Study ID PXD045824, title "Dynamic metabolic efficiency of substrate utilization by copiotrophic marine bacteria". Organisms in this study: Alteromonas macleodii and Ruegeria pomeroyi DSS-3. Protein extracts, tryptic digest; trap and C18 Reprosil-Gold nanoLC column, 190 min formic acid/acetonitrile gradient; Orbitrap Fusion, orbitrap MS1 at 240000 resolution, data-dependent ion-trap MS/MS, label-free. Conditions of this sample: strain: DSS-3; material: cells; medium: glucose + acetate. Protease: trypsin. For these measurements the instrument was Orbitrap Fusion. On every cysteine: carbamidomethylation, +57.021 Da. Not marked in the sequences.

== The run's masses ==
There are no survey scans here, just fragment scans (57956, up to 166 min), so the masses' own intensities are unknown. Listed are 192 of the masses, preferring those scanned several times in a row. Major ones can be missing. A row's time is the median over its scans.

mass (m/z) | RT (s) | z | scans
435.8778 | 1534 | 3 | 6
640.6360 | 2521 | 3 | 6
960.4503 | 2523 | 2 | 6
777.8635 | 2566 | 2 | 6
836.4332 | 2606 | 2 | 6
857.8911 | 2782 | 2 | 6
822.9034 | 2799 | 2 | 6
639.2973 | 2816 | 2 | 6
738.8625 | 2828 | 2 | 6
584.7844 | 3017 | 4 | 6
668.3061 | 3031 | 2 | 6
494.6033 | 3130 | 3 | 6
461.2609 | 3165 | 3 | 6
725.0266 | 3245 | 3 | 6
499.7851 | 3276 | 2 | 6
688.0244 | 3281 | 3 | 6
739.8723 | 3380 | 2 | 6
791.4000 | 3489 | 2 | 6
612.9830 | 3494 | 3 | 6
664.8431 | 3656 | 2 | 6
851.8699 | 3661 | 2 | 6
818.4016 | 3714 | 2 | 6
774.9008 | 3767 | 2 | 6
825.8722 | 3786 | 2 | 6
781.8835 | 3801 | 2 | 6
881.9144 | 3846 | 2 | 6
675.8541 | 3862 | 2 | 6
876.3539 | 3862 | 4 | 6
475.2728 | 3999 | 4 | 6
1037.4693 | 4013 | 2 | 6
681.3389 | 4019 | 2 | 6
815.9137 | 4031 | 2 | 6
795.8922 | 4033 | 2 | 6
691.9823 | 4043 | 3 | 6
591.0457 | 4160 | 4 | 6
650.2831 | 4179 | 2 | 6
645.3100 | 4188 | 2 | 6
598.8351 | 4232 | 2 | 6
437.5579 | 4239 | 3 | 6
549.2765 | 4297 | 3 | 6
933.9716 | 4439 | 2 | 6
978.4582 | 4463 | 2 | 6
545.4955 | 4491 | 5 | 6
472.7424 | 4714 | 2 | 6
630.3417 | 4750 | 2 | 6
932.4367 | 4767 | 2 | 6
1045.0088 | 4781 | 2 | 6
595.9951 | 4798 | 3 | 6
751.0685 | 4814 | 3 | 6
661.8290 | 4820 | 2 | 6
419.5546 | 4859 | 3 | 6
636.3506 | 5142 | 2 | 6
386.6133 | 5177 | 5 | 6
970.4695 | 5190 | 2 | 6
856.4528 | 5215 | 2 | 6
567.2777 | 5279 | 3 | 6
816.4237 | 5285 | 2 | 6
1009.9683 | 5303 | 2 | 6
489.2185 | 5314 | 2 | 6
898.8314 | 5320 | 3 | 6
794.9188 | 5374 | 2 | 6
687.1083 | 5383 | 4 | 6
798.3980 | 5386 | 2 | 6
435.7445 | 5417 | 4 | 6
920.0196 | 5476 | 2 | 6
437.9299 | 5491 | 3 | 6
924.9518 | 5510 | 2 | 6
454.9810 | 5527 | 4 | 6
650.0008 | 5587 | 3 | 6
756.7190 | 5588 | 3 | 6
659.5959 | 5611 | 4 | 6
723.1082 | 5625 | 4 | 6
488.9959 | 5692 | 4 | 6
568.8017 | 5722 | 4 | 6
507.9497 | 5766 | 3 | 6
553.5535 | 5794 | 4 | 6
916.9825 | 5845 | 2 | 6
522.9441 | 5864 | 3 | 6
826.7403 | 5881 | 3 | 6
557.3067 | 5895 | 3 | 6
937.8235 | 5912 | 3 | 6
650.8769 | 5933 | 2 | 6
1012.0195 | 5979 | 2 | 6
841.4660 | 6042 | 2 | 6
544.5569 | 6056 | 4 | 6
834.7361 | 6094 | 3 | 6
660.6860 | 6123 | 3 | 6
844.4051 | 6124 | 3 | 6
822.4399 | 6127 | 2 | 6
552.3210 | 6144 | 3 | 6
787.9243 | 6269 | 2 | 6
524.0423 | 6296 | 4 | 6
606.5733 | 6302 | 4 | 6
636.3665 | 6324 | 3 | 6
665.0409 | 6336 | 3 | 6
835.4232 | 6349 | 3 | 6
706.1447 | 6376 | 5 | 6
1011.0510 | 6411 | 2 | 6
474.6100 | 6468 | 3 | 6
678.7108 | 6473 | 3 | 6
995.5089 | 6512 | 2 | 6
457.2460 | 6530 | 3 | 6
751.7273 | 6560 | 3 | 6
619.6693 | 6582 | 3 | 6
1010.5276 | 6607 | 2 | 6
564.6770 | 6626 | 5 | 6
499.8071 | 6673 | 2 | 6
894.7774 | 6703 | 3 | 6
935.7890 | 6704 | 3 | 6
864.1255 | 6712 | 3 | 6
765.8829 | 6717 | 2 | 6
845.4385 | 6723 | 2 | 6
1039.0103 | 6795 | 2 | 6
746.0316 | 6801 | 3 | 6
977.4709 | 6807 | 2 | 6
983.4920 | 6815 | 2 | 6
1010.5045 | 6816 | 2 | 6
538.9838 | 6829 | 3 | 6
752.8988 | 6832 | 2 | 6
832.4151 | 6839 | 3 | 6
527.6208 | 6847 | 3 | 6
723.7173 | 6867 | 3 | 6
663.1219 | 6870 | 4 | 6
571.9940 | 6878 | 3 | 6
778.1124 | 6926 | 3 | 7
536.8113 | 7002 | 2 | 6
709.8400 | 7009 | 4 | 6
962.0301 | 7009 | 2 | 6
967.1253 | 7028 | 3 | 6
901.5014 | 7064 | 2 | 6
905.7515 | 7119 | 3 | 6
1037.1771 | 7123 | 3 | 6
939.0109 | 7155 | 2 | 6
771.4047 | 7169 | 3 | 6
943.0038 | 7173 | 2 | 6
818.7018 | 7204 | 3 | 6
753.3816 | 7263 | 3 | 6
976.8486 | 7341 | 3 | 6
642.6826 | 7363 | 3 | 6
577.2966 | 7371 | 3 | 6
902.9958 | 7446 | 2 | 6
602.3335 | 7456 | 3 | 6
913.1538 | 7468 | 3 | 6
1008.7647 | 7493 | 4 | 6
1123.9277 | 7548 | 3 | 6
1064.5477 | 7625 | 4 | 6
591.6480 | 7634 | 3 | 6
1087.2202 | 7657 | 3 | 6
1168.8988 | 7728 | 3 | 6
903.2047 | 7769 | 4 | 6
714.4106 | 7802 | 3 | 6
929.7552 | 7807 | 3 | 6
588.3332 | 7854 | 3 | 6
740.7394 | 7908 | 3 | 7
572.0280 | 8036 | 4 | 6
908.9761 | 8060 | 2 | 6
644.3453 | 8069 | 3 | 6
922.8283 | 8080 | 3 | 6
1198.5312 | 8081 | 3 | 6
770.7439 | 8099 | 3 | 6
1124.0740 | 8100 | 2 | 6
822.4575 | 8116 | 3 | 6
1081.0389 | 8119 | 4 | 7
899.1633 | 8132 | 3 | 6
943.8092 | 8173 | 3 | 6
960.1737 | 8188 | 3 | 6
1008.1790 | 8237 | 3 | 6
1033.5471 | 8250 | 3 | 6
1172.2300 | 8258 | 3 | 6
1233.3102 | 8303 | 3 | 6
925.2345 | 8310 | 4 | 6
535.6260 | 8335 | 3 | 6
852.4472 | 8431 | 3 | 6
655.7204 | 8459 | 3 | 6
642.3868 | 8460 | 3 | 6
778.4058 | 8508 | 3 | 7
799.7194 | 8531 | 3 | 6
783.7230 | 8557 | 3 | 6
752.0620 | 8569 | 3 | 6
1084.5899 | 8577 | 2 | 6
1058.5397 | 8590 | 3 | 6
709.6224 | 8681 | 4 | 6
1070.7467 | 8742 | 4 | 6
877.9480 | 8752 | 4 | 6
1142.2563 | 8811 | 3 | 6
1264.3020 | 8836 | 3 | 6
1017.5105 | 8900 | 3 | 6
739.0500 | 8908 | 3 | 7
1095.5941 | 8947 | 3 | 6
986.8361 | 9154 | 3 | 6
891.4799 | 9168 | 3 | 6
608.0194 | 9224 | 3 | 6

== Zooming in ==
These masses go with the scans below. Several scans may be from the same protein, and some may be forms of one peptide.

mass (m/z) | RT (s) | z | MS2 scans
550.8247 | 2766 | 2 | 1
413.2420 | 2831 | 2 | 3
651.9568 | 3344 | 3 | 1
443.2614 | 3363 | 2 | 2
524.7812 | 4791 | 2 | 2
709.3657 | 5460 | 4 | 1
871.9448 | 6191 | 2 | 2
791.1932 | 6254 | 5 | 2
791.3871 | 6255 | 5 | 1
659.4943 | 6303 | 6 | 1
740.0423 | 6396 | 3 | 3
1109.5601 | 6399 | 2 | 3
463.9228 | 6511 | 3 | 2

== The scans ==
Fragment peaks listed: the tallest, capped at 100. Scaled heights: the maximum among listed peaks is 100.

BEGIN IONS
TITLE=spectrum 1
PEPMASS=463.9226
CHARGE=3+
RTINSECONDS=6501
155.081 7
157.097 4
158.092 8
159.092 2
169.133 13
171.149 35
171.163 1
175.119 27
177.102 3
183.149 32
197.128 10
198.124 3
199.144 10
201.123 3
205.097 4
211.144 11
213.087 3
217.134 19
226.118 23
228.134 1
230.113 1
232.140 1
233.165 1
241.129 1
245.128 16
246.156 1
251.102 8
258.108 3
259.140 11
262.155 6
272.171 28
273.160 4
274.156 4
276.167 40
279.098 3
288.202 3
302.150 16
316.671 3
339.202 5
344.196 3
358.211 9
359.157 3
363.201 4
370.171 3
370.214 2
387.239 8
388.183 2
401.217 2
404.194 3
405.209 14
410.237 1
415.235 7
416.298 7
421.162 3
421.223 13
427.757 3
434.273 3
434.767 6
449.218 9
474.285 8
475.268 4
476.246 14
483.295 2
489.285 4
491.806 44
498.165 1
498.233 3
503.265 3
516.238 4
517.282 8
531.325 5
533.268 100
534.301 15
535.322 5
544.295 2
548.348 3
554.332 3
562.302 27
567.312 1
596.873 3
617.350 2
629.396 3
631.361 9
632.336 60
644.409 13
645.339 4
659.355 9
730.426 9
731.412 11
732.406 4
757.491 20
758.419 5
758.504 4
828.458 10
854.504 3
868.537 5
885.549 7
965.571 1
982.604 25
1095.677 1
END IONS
Suggested sequence: FGPFLPVVGAETR (very strong)
Identified fragments: y1+ (175.119), y2+ (276.167), y3+ (405.209), y4+ (476.246), y5+ (533.268), y6+ (632.336), y6++ (316.671), y8+ (828.458), b2+ (205.097), b3+ (302.150), b4+ (449.218), b5+ (562.302), b6+ (659.355), b7+ (758.419), y1-NH3+ (158.092), y2-NH3+ (259.140), y3-NH3+ (388.183), y4-NH3++ (230.113), y5-NH3+ (516.238), b5-H2O+ (544.295), a2+ (177.102), a3+ (274.156), a4+ (421.223), a6+ (631.361), a7+ (730.426), internal-GP (155.081), internal-VG (157.097), internal-PV-CO (169.133), internal-LP-CO (183.149), internal-PV (197.128), internal-LP (211.144), internal-PF-CO (217.134), internal-VGA (228.134), internal-PF (245.128), internal-GAE (258.108), internal-PFL (358.211), internal-GAET (359.157), internal-GPFL (415.235), internal-PFLPV (554.332)
Looks chimeric with: VVPLPQILDRLK [z=3] - b2+ (199.144), y3+ (416.298), y4+ (531.325), y5+ (644.409), y6+ (757.491), y7+ (885.549), y8+ (982.604)

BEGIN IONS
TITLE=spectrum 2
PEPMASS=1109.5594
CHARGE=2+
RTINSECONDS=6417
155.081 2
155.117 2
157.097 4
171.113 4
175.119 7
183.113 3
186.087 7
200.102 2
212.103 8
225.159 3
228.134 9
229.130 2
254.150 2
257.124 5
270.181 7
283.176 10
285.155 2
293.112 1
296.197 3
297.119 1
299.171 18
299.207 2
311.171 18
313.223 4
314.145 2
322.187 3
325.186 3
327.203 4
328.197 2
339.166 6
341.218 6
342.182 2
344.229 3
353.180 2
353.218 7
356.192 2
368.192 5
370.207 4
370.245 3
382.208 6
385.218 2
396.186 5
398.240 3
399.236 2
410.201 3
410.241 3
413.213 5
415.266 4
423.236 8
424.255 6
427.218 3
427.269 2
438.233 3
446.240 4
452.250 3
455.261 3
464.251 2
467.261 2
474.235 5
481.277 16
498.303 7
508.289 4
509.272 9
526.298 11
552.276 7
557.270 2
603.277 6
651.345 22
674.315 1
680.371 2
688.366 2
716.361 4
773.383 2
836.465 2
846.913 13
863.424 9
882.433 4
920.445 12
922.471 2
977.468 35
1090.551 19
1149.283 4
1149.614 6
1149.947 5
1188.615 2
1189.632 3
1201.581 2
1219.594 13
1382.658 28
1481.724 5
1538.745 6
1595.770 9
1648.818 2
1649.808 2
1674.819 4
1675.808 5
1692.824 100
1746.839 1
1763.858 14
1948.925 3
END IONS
Suggested sequence: GVLGQAPGGVYELGGPDVETFR (very strong)
Identified fragments: y1+ (175.119), y2+ (322.187), y3+ (423.236), y4+ (552.276), y5+ (651.345), y7+ (863.424), y8+ (920.445), y9+ (977.468), y10+ (1090.551), y11+ (1219.594), y12+ (1382.658), y13+ (1481.724), y14+ (1538.745), y15+ (1595.770), y16+ (1692.824), y16++ (846.913), y17+ (1763.858), y17++ (882.433), y19+ (1948.925), b2+ (157.097), b3+ (270.181), b4+ (327.203), b5+ (455.261), b6+ (526.298), b8+ (680.371), b10+ (836.465), y11-H2O+ (1201.581), y16-H2O+ (1674.819), y16-NH3+ (1675.808), y17-NH3+ (1746.839), b5-NH3+ (438.233), b6-H2O+ (508.289), b6-NH3+ (509.272), b18-H2O+ (1648.818), b18-NH3+ (1649.808), a4+ (299.207), a5+ (427.269), a6+ (498.303), internal-PG (155.081), internal-LG (171.113), internal-GQ (186.087), internal-QA (200.102), internal-PGG (212.103), internal-LGG (228.134), internal-GQA (257.124), internal-YE (293.112), internal-LGQ (299.171), internal-PGGV (311.171), internal-LGGP (325.186), internal-LGQA (370.207), internal-VLGQ (398.240), internal-PGGVY (474.235), internal-PGGVYE (603.277)

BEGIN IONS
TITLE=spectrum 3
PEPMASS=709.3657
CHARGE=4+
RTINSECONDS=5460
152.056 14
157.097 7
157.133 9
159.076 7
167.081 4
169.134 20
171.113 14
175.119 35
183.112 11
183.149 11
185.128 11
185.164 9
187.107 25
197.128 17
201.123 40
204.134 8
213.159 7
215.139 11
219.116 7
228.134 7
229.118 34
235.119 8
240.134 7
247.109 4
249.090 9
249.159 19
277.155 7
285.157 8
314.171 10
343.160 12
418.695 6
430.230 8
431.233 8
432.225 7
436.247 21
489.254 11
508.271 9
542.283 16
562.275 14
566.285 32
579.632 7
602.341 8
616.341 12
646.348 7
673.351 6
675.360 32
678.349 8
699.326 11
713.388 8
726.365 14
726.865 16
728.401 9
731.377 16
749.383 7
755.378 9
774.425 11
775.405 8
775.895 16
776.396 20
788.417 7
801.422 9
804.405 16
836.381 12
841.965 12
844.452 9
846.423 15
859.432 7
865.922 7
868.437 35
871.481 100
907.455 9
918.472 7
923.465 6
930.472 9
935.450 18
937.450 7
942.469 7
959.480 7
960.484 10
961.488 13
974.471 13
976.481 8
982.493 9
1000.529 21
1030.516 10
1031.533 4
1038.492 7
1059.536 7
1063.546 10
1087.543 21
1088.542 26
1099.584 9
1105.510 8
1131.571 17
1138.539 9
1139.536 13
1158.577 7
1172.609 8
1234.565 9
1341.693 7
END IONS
Suggested sequence: RPNEAMHVKPYGAVGQVEPVLCNLR (very strong)
Identified fragments: y1+ (175.119), y4+ (562.275), y5+ (675.360), y6+ (774.425), y7+ (871.481), y7++ (436.247), y8+ (1000.529), y9+ (1099.584), b6+ (699.326), b7+ (836.381), b7++ (418.695), b8+ (935.450), b9+ (1063.546), b13++ (726.365), b14++ (775.895), b15++ (804.405), b16++ (868.437), b18++ (982.493), b16-H2O++ (859.432), a8+ (907.455), internal-GAV (228.134), internal-VGQ (285.157), b13++ M+1 (726.865), b14++ M+1 (776.396)

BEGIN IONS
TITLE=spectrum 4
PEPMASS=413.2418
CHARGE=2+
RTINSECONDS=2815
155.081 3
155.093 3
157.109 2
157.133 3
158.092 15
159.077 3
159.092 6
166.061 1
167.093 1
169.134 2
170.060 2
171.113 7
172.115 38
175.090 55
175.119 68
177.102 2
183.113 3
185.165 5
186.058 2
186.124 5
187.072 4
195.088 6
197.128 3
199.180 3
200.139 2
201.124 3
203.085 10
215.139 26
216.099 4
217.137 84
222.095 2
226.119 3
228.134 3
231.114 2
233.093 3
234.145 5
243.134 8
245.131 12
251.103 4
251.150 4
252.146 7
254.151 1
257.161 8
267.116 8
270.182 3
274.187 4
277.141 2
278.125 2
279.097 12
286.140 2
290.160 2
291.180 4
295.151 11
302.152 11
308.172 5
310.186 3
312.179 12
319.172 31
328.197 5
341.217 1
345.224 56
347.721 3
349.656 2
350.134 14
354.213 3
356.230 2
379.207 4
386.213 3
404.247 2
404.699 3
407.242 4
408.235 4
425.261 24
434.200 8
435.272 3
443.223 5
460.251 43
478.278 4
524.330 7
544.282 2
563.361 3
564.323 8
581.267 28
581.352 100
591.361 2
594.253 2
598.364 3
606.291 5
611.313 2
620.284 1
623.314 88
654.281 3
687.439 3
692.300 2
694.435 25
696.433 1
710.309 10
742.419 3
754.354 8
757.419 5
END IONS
Suggested sequence: MLGVIHR (very strong)
Identified fragments: y1+ (175.119), y2+ (312.179), y3+ (425.261), y4+ (524.330), y5+ (581.352), y5++ (291.180), y6+ (694.435), y6++ (347.721), b2+ (245.131), b3+ (302.152), y1-H2O+ (157.109), y1-NH3+ (158.092), y2-NH3+ (295.151), y3-NH3+ (408.235), y5-NH3+ (564.323), a2+ (217.137), internal-LGV (270.182), internal-GVIH (407.242)
Looks chimeric with: AMYDAVR [z=2] - b2+ (203.085), y2+ (274.187), y3+ (345.224), y4+ (460.251), y5+ (623.314), y6+ (754.354)

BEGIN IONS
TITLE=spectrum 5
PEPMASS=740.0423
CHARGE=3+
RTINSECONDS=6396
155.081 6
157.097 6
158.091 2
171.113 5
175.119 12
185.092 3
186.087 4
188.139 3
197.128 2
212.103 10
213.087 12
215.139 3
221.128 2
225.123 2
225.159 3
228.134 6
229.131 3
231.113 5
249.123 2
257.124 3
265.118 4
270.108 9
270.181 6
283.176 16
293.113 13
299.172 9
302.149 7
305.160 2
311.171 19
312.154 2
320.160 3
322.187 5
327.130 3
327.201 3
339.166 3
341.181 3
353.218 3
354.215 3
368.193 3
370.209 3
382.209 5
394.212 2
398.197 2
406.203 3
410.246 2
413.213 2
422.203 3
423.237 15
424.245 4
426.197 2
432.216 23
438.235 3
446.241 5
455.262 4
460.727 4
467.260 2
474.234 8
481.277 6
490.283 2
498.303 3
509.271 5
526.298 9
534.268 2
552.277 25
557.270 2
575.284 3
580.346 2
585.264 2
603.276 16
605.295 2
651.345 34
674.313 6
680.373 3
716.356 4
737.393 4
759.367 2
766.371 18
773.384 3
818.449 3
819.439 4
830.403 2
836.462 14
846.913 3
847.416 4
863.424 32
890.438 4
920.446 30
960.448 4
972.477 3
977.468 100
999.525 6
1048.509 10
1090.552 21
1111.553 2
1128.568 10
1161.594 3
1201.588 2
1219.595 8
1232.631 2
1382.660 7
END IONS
The same neutral mass as scan 2, in a different charge state and at about the same time. The peaks in common include scan 2's y5+, y7+, y8+, y9+, y10+, y11+, y12+ and y16++.
Suggested sequence: GVLGQAPGGVYELGGPDVETFR (very strong)
Identified fragments: y1+ (175.119), y2+ (322.187), y3+ (423.237), y4+ (552.277), y5+ (651.345), y6+ (766.371), y7+ (863.424), y7++ (432.216), y8+ (920.446), y8++ (460.727), y9+ (977.468), y10+ (1090.552), y11+ (1219.595), y12+ (1382.660), y16++ (846.913), b2+ (157.097), b3+ (270.181), b4+ (327.201), b5+ (455.262), b6+ (526.298), b8+ (680.373), b9+ (737.393), b10+ (836.462), b11+ (999.525), b12+ (1128.568), y1-NH3+ (158.091), y2-NH3+ (305.160), y4-H2O+ (534.268), y9-NH3+ (960.448), y11-H2O+ (1201.588), b5-NH3+ (438.235), b6-NH3+ (509.271), b10-H2O+ (818.449), b10-NH3+ (819.439), a6+ (498.303), internal-PG (155.081), internal-LG (171.113), internal-PD-CO (185.092), internal-GQ (186.087), internal-PGG (212.103), internal-PD (213.087), internal-TF-CO (221.128), internal-LGG (228.134), internal-TF-H2O (231.113), internal-TF (249.123), internal-GQA (257.124), internal-YE-CO (265.118), internal-GPD (270.108), internal-YE (293.113), internal-LGQ (299.172), internal-PGGV (311.171), internal-PDV (312.154), internal-GVY (320.160), internal-GGPD (327.130), internal-LGQA (370.209), internal-PGGVY (474.234), internal-PGGVYE (603.276), y16++ M+1 (847.416)

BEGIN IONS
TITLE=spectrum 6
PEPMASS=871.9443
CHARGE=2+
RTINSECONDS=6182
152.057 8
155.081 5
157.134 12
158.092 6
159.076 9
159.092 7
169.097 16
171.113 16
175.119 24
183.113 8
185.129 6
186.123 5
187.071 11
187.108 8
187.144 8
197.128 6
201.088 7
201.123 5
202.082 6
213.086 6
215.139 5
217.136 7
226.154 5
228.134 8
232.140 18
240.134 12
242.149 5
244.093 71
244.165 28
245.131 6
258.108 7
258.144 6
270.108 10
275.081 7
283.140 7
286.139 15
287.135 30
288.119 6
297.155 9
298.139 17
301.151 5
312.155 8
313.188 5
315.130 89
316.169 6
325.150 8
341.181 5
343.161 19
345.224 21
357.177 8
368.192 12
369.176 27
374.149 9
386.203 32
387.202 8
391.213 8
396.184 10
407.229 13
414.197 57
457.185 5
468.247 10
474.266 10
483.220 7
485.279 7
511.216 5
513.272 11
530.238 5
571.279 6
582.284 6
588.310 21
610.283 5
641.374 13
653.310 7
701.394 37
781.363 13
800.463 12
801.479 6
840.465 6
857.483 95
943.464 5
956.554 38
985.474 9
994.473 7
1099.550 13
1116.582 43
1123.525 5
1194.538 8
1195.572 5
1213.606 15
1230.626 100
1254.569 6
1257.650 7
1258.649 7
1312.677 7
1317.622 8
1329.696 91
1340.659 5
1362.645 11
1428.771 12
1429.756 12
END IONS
Suggested sequence: GADAVVNCVGVLNELGR (very strong)
Identified fragments: y1+ (175.119), y2+ (232.140), y3+ (345.224), y4+ (474.266), y5+ (588.310), y6+ (701.394), y7+ (800.463), y8+ (857.483), y9+ (956.554), y10+ (1116.582), y11+ (1230.626), y12+ (1329.696), y13+ (1428.771), b3+ (244.093), b4+ (315.130), b5+ (414.197), b6+ (513.272), y1-NH3+ (158.092), y5-NH3+ (571.279), y8-NH3+ (840.465), y10-NH3+ (1099.550), y11-NH3+ (1213.606), y12-NH3+ (1312.677), b5-H2O+ (396.184), b7-NH3+ (610.283), a4+ (287.135), a5+ (386.203), internal-AD-CO (159.076), internal-AV (171.113), internal-AD (187.071), internal-LN (228.134), internal-ADA (258.108), internal-NC (275.081), internal-DAV (286.139), internal-VVN (313.188), internal-LNE (357.177), internal-VNC (374.149)

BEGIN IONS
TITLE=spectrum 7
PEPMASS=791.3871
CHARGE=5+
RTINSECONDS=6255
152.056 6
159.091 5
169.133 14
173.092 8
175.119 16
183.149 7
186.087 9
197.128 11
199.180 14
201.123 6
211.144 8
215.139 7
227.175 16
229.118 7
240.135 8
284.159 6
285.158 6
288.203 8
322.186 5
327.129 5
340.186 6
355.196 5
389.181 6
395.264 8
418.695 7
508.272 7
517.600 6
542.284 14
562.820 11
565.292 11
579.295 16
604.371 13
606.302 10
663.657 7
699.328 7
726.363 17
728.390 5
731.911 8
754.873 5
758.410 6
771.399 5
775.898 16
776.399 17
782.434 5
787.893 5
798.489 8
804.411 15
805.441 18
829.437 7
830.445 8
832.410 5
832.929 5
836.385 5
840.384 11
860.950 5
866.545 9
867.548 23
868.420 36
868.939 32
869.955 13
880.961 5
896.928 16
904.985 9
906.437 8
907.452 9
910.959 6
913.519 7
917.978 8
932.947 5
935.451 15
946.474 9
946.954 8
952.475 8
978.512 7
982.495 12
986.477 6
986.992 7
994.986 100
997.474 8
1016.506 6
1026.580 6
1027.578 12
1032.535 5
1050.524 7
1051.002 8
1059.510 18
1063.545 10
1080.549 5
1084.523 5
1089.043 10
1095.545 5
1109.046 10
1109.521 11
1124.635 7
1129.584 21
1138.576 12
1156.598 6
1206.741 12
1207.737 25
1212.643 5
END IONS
Suggested sequence: RPNEAMHVKPYGAVGQVEPVLCNLRDDNSVAQTMR with an M+1 precursor (strong); else RPNEAMHVKPYGAVGQ[Deamidated]VEPVLCNLRDDNSVAQTMR (very weak)
Deamidation and a 13C precursor both add about 1 Da.
Identified fragments under the best match: y1+ (175.119), y5+ (606.302), y8+ (906.437), y14++ (840.384), y15++ (896.928), y16++ (946.474), y17++ (994.986), y17+++ (663.657), y18++ (1059.510), y19++ (1109.046), b6+ (699.328), b7+ (836.385), b7++ (418.695), b8+ (935.451), b9+ (1063.545), b13++ (726.363), b14++ (775.898), b14+++ (517.600), b15++ (804.411), b16+++ (579.295), b17++ (917.978), b18++ (982.495), b20++ (1080.549), b21+++ (758.410), y17-NH3++ (986.477), y18-NH3++ (1051.002), a8+ (907.452), internal-VGQ (285.158), internal-PYGA (389.181), b14++ M+1 (776.399)

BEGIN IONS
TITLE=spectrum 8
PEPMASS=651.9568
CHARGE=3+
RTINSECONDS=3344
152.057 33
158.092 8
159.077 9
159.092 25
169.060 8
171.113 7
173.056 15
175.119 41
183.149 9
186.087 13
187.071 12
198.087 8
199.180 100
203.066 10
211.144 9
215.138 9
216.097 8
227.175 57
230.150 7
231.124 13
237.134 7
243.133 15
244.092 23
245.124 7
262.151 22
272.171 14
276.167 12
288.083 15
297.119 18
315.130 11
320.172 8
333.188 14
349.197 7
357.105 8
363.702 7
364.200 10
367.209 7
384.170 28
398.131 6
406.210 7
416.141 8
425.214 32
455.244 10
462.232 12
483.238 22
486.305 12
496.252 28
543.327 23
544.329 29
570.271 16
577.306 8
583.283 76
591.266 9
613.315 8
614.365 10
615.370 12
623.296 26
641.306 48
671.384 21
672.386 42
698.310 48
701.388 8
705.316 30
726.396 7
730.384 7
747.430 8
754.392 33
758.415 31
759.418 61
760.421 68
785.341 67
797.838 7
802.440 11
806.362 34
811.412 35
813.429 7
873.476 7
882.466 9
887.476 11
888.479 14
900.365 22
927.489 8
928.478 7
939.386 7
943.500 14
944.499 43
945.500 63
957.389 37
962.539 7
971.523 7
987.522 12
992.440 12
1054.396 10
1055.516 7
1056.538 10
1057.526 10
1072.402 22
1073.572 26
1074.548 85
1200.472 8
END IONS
Suggested sequence: M[Oxidation]VHVSAIGADGDSDSAYSR (very strong)
Identified fragments: y1+ (175.119), y2+ (262.151), y3+ (425.214), y4+ (496.252), y5+ (583.283), y6+ (698.310), y7+ (785.341), y8+ (900.365), y9+ (957.389), y12+ (1200.472), b3+ (384.170), b4+ (483.238), b5+ (570.271), b6+ (641.306), b7+ (754.392), b8+ (811.412), b8++ (406.210), y1-NH3+ (158.092), y2-NH3+ (245.124), y9-H2O+ (939.386), y10-H2O+ (1054.396), b3-CH4SO+ (320.172), b6-CH4SO+ (577.306), b6-H2O+ (623.296), a4+ (455.244), a6+ (613.315), a7+ (726.396), internal-GAD (244.092), internal-DGD (288.083)
Looks chimeric with: DAMNATSQTLPR [z=2] - b2+ (187.071), y2+ (272.171), y4+ (486.305), y5+ (614.365), y7+ (802.440), y8+ (873.476), y9+ (987.522)

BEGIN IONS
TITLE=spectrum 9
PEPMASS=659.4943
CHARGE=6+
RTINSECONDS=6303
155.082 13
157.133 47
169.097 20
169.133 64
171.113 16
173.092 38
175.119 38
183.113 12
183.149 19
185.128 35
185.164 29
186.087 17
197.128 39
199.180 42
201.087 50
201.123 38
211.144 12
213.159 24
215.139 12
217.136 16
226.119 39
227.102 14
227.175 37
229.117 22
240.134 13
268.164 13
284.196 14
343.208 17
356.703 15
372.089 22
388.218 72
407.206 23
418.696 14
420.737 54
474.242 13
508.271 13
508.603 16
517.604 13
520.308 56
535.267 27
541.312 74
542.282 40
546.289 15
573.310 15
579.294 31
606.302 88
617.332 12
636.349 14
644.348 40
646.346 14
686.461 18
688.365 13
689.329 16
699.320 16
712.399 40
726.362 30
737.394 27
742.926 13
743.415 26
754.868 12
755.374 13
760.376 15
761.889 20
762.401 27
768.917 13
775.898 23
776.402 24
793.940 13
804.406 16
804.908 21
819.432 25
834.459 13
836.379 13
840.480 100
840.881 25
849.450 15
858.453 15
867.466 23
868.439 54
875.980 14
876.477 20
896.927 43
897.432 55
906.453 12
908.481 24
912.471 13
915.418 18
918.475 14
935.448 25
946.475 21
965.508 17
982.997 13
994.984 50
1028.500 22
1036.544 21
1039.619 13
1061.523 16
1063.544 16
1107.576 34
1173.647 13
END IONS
Compared with scan 3, the neutral mass is about 1117.49 Da heavier. The peaks in common include scan 3's b7++, b8+, b9+, b13++, b14++, b15++, b16++ and y1+. Shifted by that mass, divided by the ion's charge: scan 3's y7++ to 994.984 (y17++ here).
Suggested sequence: RPNEAMHVKPYGAVGQVEPVLCNLRDDNSVAQTMR (very strong)
Identified fragments: y1+ (175.119), y3+ (407.206), y4+ (535.267), y5+ (606.302), y8+ (906.453), y13++ (760.376), y15++ (896.927), y17++ (994.984), b6+ (699.320), b7+ (836.379), b7++ (418.696), b8+ (935.448), b9+ (1063.544), b13++ (726.362), b14++ (775.898), b14+++ (517.604), b15++ (804.406), b16++ (868.439), b16+++ (579.294), b14++ M+1 (776.402), b15++ M+1 (804.908), y15++ M+1 (897.432)

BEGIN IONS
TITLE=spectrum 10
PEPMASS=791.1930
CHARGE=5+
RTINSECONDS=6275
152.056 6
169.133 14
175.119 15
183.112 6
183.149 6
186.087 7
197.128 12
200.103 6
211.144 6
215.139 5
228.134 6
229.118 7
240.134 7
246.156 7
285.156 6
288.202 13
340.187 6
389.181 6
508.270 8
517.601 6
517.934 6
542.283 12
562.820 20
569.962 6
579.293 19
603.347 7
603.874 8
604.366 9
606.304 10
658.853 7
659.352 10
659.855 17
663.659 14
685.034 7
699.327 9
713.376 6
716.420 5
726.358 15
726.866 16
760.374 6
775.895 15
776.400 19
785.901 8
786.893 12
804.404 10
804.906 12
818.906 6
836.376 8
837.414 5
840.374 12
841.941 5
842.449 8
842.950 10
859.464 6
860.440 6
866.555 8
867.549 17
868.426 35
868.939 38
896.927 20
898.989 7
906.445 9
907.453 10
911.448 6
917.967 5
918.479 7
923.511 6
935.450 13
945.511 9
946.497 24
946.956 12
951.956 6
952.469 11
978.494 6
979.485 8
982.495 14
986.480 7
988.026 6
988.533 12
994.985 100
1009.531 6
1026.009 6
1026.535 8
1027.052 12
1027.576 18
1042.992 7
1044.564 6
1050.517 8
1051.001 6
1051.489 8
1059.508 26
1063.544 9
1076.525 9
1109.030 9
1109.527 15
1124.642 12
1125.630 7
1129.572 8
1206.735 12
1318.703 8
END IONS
Same neutral mass as scan 9, in a different charge state and at about the same time. Shared peaks include that scan's b16++, b16+++, y1+, y5+, y8+, y13++, y15++ and y17++.
Suggested sequence: RPNEAMHVKPYGAVGQVEPVLCNLRDDNSVAQTMR (strong)
Identified fragments: y1+ (175.119), y5+ (606.304), y8+ (906.445), y13++ (760.374), y14++ (840.374), y15++ (896.927), y17++ (994.985), y17+++ (663.659), y18++ (1059.508), y19++ (1109.030), b6+ (699.327), b7+ (836.376), b8+ (935.450), b9+ (1063.544), b13++ (726.358), b14++ (775.895), b14+++ (517.601), b15++ (804.404), b16++ (868.426), b16+++ (579.293), b17++ (917.967), b18++ (982.495), y17-NH3++ (986.480), y18-H2O++ (1050.517), y18-NH3++ (1051.001), a8+ (907.453), internal-GAV (228.134), internal-VGQ (285.156), internal-PYGA (389.181), b14+++ M+1 (517.934), b13++ M+1 (726.866), b14++ M+1 (776.400), b15++ M+1 (804.906), y19++ M+1 (1109.527)

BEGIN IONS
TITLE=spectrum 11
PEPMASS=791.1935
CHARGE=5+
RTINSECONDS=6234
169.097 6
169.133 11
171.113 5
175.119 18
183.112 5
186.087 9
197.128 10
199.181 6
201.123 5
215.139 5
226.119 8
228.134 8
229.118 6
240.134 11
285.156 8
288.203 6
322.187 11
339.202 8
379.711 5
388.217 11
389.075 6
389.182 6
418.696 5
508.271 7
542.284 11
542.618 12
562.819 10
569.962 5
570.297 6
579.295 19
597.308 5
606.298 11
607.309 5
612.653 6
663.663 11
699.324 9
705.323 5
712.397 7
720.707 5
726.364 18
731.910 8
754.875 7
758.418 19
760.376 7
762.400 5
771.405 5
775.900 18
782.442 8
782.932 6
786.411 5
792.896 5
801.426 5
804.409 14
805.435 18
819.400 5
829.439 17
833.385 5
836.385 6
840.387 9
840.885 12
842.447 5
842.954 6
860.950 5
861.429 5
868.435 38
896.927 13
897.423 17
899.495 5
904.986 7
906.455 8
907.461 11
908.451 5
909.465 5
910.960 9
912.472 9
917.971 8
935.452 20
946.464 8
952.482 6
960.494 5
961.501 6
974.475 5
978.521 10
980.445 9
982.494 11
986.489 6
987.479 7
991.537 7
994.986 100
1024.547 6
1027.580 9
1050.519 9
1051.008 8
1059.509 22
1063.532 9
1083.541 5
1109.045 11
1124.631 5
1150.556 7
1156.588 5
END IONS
Same precursor as scan 10. Shared peaks include scan 10's y8+, y13++, y14++, y15++, y17++, y17+++, y18++ and y19++.
Suggested sequence: RPNEAMHVKPYGAVGQVEPVLCNLRDDNSVAQTMR (very strong)
Identified fragments: y1+ (175.119), y5+ (606.298), y8+ (906.455), y13++ (760.376), y14++ (840.387), y15++ (896.927), y16++ (946.464), y17++ (994.986), y17+++ (663.663), y18++ (1059.509), y19++ (1109.045), b6+ (699.324), b7+ (836.385), b7++ (418.696), b8+ (935.452), b13++ (726.364), b14++ (775.900), b15++ (804.409), b16++ (868.435), b16+++ (579.295), b17++ (917.971), b18++ (982.494), b20+++ (720.707), b17-NH3++ (909.465), a8+ (907.461), internal-PV-CO (169.133), internal-AV (171.113), internal-GQ (186.087), internal-PV (197.128), internal-VE-CO (201.123), internal-QV (228.134), internal-VE (229.118), internal-VGQ (285.156), internal-PYGA (389.182), y14++ M+1 (840.885), y15++ M+1 (897.423)

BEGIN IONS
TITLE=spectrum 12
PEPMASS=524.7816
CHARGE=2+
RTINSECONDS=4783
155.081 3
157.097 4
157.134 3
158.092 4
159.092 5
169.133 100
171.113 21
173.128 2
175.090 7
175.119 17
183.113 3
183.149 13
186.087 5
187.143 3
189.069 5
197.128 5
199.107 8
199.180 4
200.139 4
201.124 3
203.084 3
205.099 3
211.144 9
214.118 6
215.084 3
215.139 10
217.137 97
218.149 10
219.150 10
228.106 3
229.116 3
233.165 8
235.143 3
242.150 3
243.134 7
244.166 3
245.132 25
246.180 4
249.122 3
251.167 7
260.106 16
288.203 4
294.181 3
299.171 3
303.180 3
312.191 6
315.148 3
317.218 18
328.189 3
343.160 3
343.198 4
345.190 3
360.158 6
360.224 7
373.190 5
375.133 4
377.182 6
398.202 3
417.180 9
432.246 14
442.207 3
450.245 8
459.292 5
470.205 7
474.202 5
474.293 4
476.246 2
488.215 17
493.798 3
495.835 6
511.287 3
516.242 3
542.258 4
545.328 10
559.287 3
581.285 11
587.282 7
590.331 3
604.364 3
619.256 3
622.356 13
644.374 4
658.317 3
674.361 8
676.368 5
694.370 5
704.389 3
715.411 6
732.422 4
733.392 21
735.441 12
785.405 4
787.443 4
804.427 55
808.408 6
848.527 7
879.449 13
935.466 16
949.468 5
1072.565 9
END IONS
Suggested sequence: IMAGMLDVAK (very strong)
Identified fragments: y2+ (218.149), y3+ (317.218), y4+ (432.246), y5+ (545.328), y6+ (676.368), y7+ (733.392), y8+ (804.427), y9+ (935.466), b2+ (245.132), b4+ (373.190), y2-H2O+ (200.139), y2-NH3+ (201.124), a2+ (217.137), internal-MAG (260.106), internal-MLD (360.158), internal-GMLD (417.180)
Looks chimeric with: TPLIYVNVK [z=2] - b2+ (199.107), y2+ (246.180), b3+ (312.191), y3+ (360.224), y4+ (459.292), y5+ (622.356), y6+ (735.441), y7+ (848.527)

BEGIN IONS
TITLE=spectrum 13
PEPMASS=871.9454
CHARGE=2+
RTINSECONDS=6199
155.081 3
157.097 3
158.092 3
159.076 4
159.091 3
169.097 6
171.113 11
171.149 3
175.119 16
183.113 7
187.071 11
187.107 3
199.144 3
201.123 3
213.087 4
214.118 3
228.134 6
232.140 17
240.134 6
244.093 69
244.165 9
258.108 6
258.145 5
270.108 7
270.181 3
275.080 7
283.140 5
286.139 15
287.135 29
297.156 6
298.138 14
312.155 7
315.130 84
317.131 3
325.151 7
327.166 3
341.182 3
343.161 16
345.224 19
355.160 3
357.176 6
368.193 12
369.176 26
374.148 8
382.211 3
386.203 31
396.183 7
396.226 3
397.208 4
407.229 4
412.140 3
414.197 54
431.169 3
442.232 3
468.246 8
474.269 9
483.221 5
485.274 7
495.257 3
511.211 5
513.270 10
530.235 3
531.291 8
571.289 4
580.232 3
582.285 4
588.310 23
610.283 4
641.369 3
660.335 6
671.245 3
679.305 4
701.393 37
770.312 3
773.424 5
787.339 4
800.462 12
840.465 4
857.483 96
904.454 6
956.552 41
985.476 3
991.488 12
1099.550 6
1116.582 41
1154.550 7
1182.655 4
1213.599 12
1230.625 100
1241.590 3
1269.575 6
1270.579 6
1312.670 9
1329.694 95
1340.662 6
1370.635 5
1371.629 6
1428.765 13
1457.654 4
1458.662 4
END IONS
Same precursor as scan 6 and at about the same time. Recurring here: that scan's y6+, y7+, y8+, y9+, y10+, y11+, y12+ and y13+.
Suggested sequence: GADAVVNCVGVLNELGR (very strong)
Identified fragments: y1+ (175.119), y2+ (232.140), y3+ (345.224), y4+ (474.269), y5+ (588.310), y6+ (701.393), y7+ (800.462), y8+ (857.483), y9+ (956.552), y10+ (1116.582), y11+ (1230.625), y12+ (1329.694), y13+ (1428.765), b3+ (244.093), b4+ (315.130), b5+ (414.197), b6+ (513.270), b8+ (787.339), y1-NH3+ (158.092), y5-NH3+ (571.289), y10-NH3+ (1099.550), y11-NH3+ (1213.599), y12-NH3+ (1312.670), b6-H2O+ (495.257), b7-NH3+ (610.283), b8-NH3+ (770.312), a4+ (287.135), a5+ (386.203), a6+ (485.274), internal-VG (157.097), internal-AD-CO (159.076), internal-AV (171.113), internal-VV-CO (171.149), internal-AD (187.071), internal-VV (199.144), internal-VN (214.118), internal-LN (228.134), internal-ADA (258.108), internal-AVV (270.181), internal-NC (275.080), internal-DAV (286.139), internal-LNE (357.176), internal-VNC (374.148), internal-NCVG (431.169)

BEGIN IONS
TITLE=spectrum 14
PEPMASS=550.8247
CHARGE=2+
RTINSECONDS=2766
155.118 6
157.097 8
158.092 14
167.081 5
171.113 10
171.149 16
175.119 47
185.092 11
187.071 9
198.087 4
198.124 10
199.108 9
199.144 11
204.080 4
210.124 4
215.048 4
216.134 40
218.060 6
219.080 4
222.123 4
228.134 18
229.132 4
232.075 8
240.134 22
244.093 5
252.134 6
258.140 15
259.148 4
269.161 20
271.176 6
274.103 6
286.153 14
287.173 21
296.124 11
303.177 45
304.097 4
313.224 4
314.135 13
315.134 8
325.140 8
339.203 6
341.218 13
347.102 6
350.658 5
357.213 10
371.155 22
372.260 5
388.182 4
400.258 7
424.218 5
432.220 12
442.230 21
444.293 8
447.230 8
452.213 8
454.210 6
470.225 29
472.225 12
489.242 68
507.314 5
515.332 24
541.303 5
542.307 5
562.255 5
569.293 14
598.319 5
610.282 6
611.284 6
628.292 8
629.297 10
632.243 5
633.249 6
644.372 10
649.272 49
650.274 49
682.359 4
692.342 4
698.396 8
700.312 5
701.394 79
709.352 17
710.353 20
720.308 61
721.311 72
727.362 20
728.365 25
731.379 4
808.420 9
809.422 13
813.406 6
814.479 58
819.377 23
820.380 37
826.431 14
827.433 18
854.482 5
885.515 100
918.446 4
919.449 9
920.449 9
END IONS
Suggested sequence: SKALGEAGVLR (very strong)
Identified fragments: y1+ (175.119), y4+ (444.293), y5+ (515.332), y6+ (644.372), y7+ (701.394), y8+ (814.479), y9+ (885.515), y10++ (507.314), b2+ (216.134), b3+ (287.173), b4+ (400.258), y1-NH3+ (158.092), y2-NH3+ (271.176), b2-H2O+ (198.124), b2-NH3+ (199.108), b3-H2O+ (269.161), b6-NH3+ (569.293), a4+ (372.260), prec-NH3++ (542.307), internal-AGV (228.134), internal-KAL (313.224), internal-AGVL (341.218)

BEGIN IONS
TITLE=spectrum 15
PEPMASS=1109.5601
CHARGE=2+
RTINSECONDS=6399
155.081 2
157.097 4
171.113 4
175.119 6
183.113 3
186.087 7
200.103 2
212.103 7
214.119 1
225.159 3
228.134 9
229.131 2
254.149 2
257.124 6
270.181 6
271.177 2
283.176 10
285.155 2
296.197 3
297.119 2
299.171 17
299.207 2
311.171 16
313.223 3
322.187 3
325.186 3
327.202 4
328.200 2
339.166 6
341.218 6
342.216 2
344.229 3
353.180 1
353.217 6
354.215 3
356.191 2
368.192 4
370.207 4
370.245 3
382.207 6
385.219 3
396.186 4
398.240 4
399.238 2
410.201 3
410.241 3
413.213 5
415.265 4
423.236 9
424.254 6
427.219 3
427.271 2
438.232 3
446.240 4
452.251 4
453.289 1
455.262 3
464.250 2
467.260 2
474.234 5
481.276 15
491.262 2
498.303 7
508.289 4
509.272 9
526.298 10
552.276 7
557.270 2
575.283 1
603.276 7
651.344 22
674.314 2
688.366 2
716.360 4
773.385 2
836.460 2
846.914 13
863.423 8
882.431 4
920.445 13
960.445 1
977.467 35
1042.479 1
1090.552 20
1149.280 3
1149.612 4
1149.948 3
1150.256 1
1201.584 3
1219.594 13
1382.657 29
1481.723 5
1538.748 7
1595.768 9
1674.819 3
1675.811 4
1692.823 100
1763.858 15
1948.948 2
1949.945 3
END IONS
The same neutral mass as scan 5, at another charge and at about the same time. Recurring here: scan 5's y5+, y7+, y8+, y9+, y10+, y11+, y12+ and y16++.
Suggested sequence: GVLGQAPGGVYELGGPDVETFR (very strong)
Identified fragments: y1+ (175.119), y2+ (322.187), y3+ (423.236), y4+ (552.276), y5+ (651.344), y7+ (863.423), y8+ (920.445), y9+ (977.467), y10+ (1090.552), y11+ (1219.594), y12+ (1382.657), y13+ (1481.723), y14+ (1538.748), y15+ (1595.768), y16+ (1692.823), y16++ (846.914), y17+ (1763.858), y17++ (882.431), y19+ (1948.948), b2+ (157.097), b3+ (270.181), b4+ (327.202), b5+ (455.262), b6+ (526.298), b10+ (836.460), y9-NH3+ (960.445), y11-H2O+ (1201.584), y16-H2O+ (1674.819), b5-NH3+ (438.232), b6-H2O+ (508.289), b6-NH3+ (509.272), a4+ (299.207), a6+ (498.303), internal-PG (155.081), internal-LG (171.113), internal-GQ (186.087), internal-QA (200.103), internal-PGG (212.103), internal-GGV (214.119), internal-LGG (228.134), internal-GQA (257.124), internal-LGQ (299.171), internal-PGGV (311.171), internal-LGGP (325.186), internal-LGQA (370.207), internal-VLGQ (398.240), internal-PGGVY (474.234), internal-PGGVYE (603.276), y16-H2O+ M+1 (1675.811), y19+ M+1 (1949.945)

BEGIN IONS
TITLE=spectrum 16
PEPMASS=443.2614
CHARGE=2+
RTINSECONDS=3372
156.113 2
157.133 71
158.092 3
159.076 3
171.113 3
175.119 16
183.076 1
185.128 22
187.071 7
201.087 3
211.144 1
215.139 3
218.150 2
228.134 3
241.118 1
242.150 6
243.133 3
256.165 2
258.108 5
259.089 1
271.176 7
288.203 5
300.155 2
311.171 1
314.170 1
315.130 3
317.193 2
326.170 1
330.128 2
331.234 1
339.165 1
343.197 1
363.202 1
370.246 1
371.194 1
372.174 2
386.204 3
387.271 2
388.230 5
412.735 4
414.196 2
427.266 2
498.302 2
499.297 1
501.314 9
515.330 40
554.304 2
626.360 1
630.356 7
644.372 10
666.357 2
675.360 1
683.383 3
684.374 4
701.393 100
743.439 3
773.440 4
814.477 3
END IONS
Compared with scan 14, this peptide measures about 215.13 Da lighter. The peaks in common include that scan's y1+, y5+, y6+, y7+ and y8+. Shifted by that mass: that scan's b4+ to 185.128 (b2+ here).
Suggested sequence: ALGEAGVLR (very strong)
Identified fragments: y1+ (175.119), y2+ (288.203), y3+ (387.271), y5+ (515.330), y6+ (644.372), y7+ (701.393), y8+ (814.477), b2+ (185.128), b3+ (242.150), b4+ (371.194), y1-NH3+ (158.092), y2-NH3+ (271.176), y3-NH3+ (370.246), y4-NH3+ (427.266), y5-NH3+ (498.302), y6-H2O+ (626.360), y7-H2O+ (683.383), a2+ (157.133), a4+ (343.197), internal-GE-CO (159.076), internal-LG (171.113), internal-EA-H2O (183.076), internal-GE (187.071), internal-EA (201.087), internal-AGV (228.134), internal-GEA (258.108), internal-LGE (300.155), internal-GEAG (315.130)

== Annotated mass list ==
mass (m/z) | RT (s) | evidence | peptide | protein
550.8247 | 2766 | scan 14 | SKALGEAGVLR | NADH ubiquinone oxidoreductase, putative (Q5LLZ2)
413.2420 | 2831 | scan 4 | MLGVIHR | NADH ubiquinone oxidoreductase, putative (Q5LLZ2)
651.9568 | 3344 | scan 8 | M[Oxidation]VHVSAIGADGDSDSAYSR | NADH ubiquinone oxidoreductase, putative (Q5LLZ2)
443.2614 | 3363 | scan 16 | ALGEAGVLR | NADH ubiquinone oxidoreductase, putative (Q5LLZ2)
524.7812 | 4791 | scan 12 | IMAGMLDVAK | NADH ubiquinone oxidoreductase, putative (Q5LLZ2)
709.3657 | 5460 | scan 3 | RPNEAMHVKPYGAVGQVEPVLCNLR | NADH ubiquinone oxidoreductase, putative (Q5LLZ2)
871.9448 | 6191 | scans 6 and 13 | GADAVVNCVGVLNELGR | NADH ubiquinone oxidoreductase, putative (Q5LLZ2)
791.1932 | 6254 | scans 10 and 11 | RPNEAMHVKPYGAVGQVEPVLCNLRDDNSVAQTMR | NADH ubiquinone oxidoreductase, putative (Q5LLZ2)
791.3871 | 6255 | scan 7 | RPNEAMHVKPYGAVGQVEPVLCNLRDDNSVAQTMR with an M+1 precursor | NADH ubiquinone oxidoreductase, putative (Q5LLZ2)
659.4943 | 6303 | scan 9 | RPNEAMHVKPYGAVGQVEPVLCNLRDDNSVAQTMR | NADH ubiquinone oxidoreductase, putative (Q5LLZ2)
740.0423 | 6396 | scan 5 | GVLGQAPGGVYELGGPDVETFR | NADH ubiquinone oxidoreductase, putative (Q5LLZ2)
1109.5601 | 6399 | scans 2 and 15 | GVLGQAPGGVYELGGPDVETFR | NADH ubiquinone oxidoreductase, putative (Q5LLZ2)
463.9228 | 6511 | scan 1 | FGPFLPVVGAETR | NADH ubiquinone oxidoreductase, putative (Q5LLZ2)

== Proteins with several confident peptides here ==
- Scans 1, 2, 3, 4, 5, 6, 7, 8, 9, 10, 11, 12, 13, 14, 15 and 16: 10 peptides of NADH ubiquinone oxidoreductase, putative (SPO3772, Q5LLZ2). These scans cover residues 35-86, 112-141, 171-183, 199-220, 226-232 and 246-255 of its 327 residues.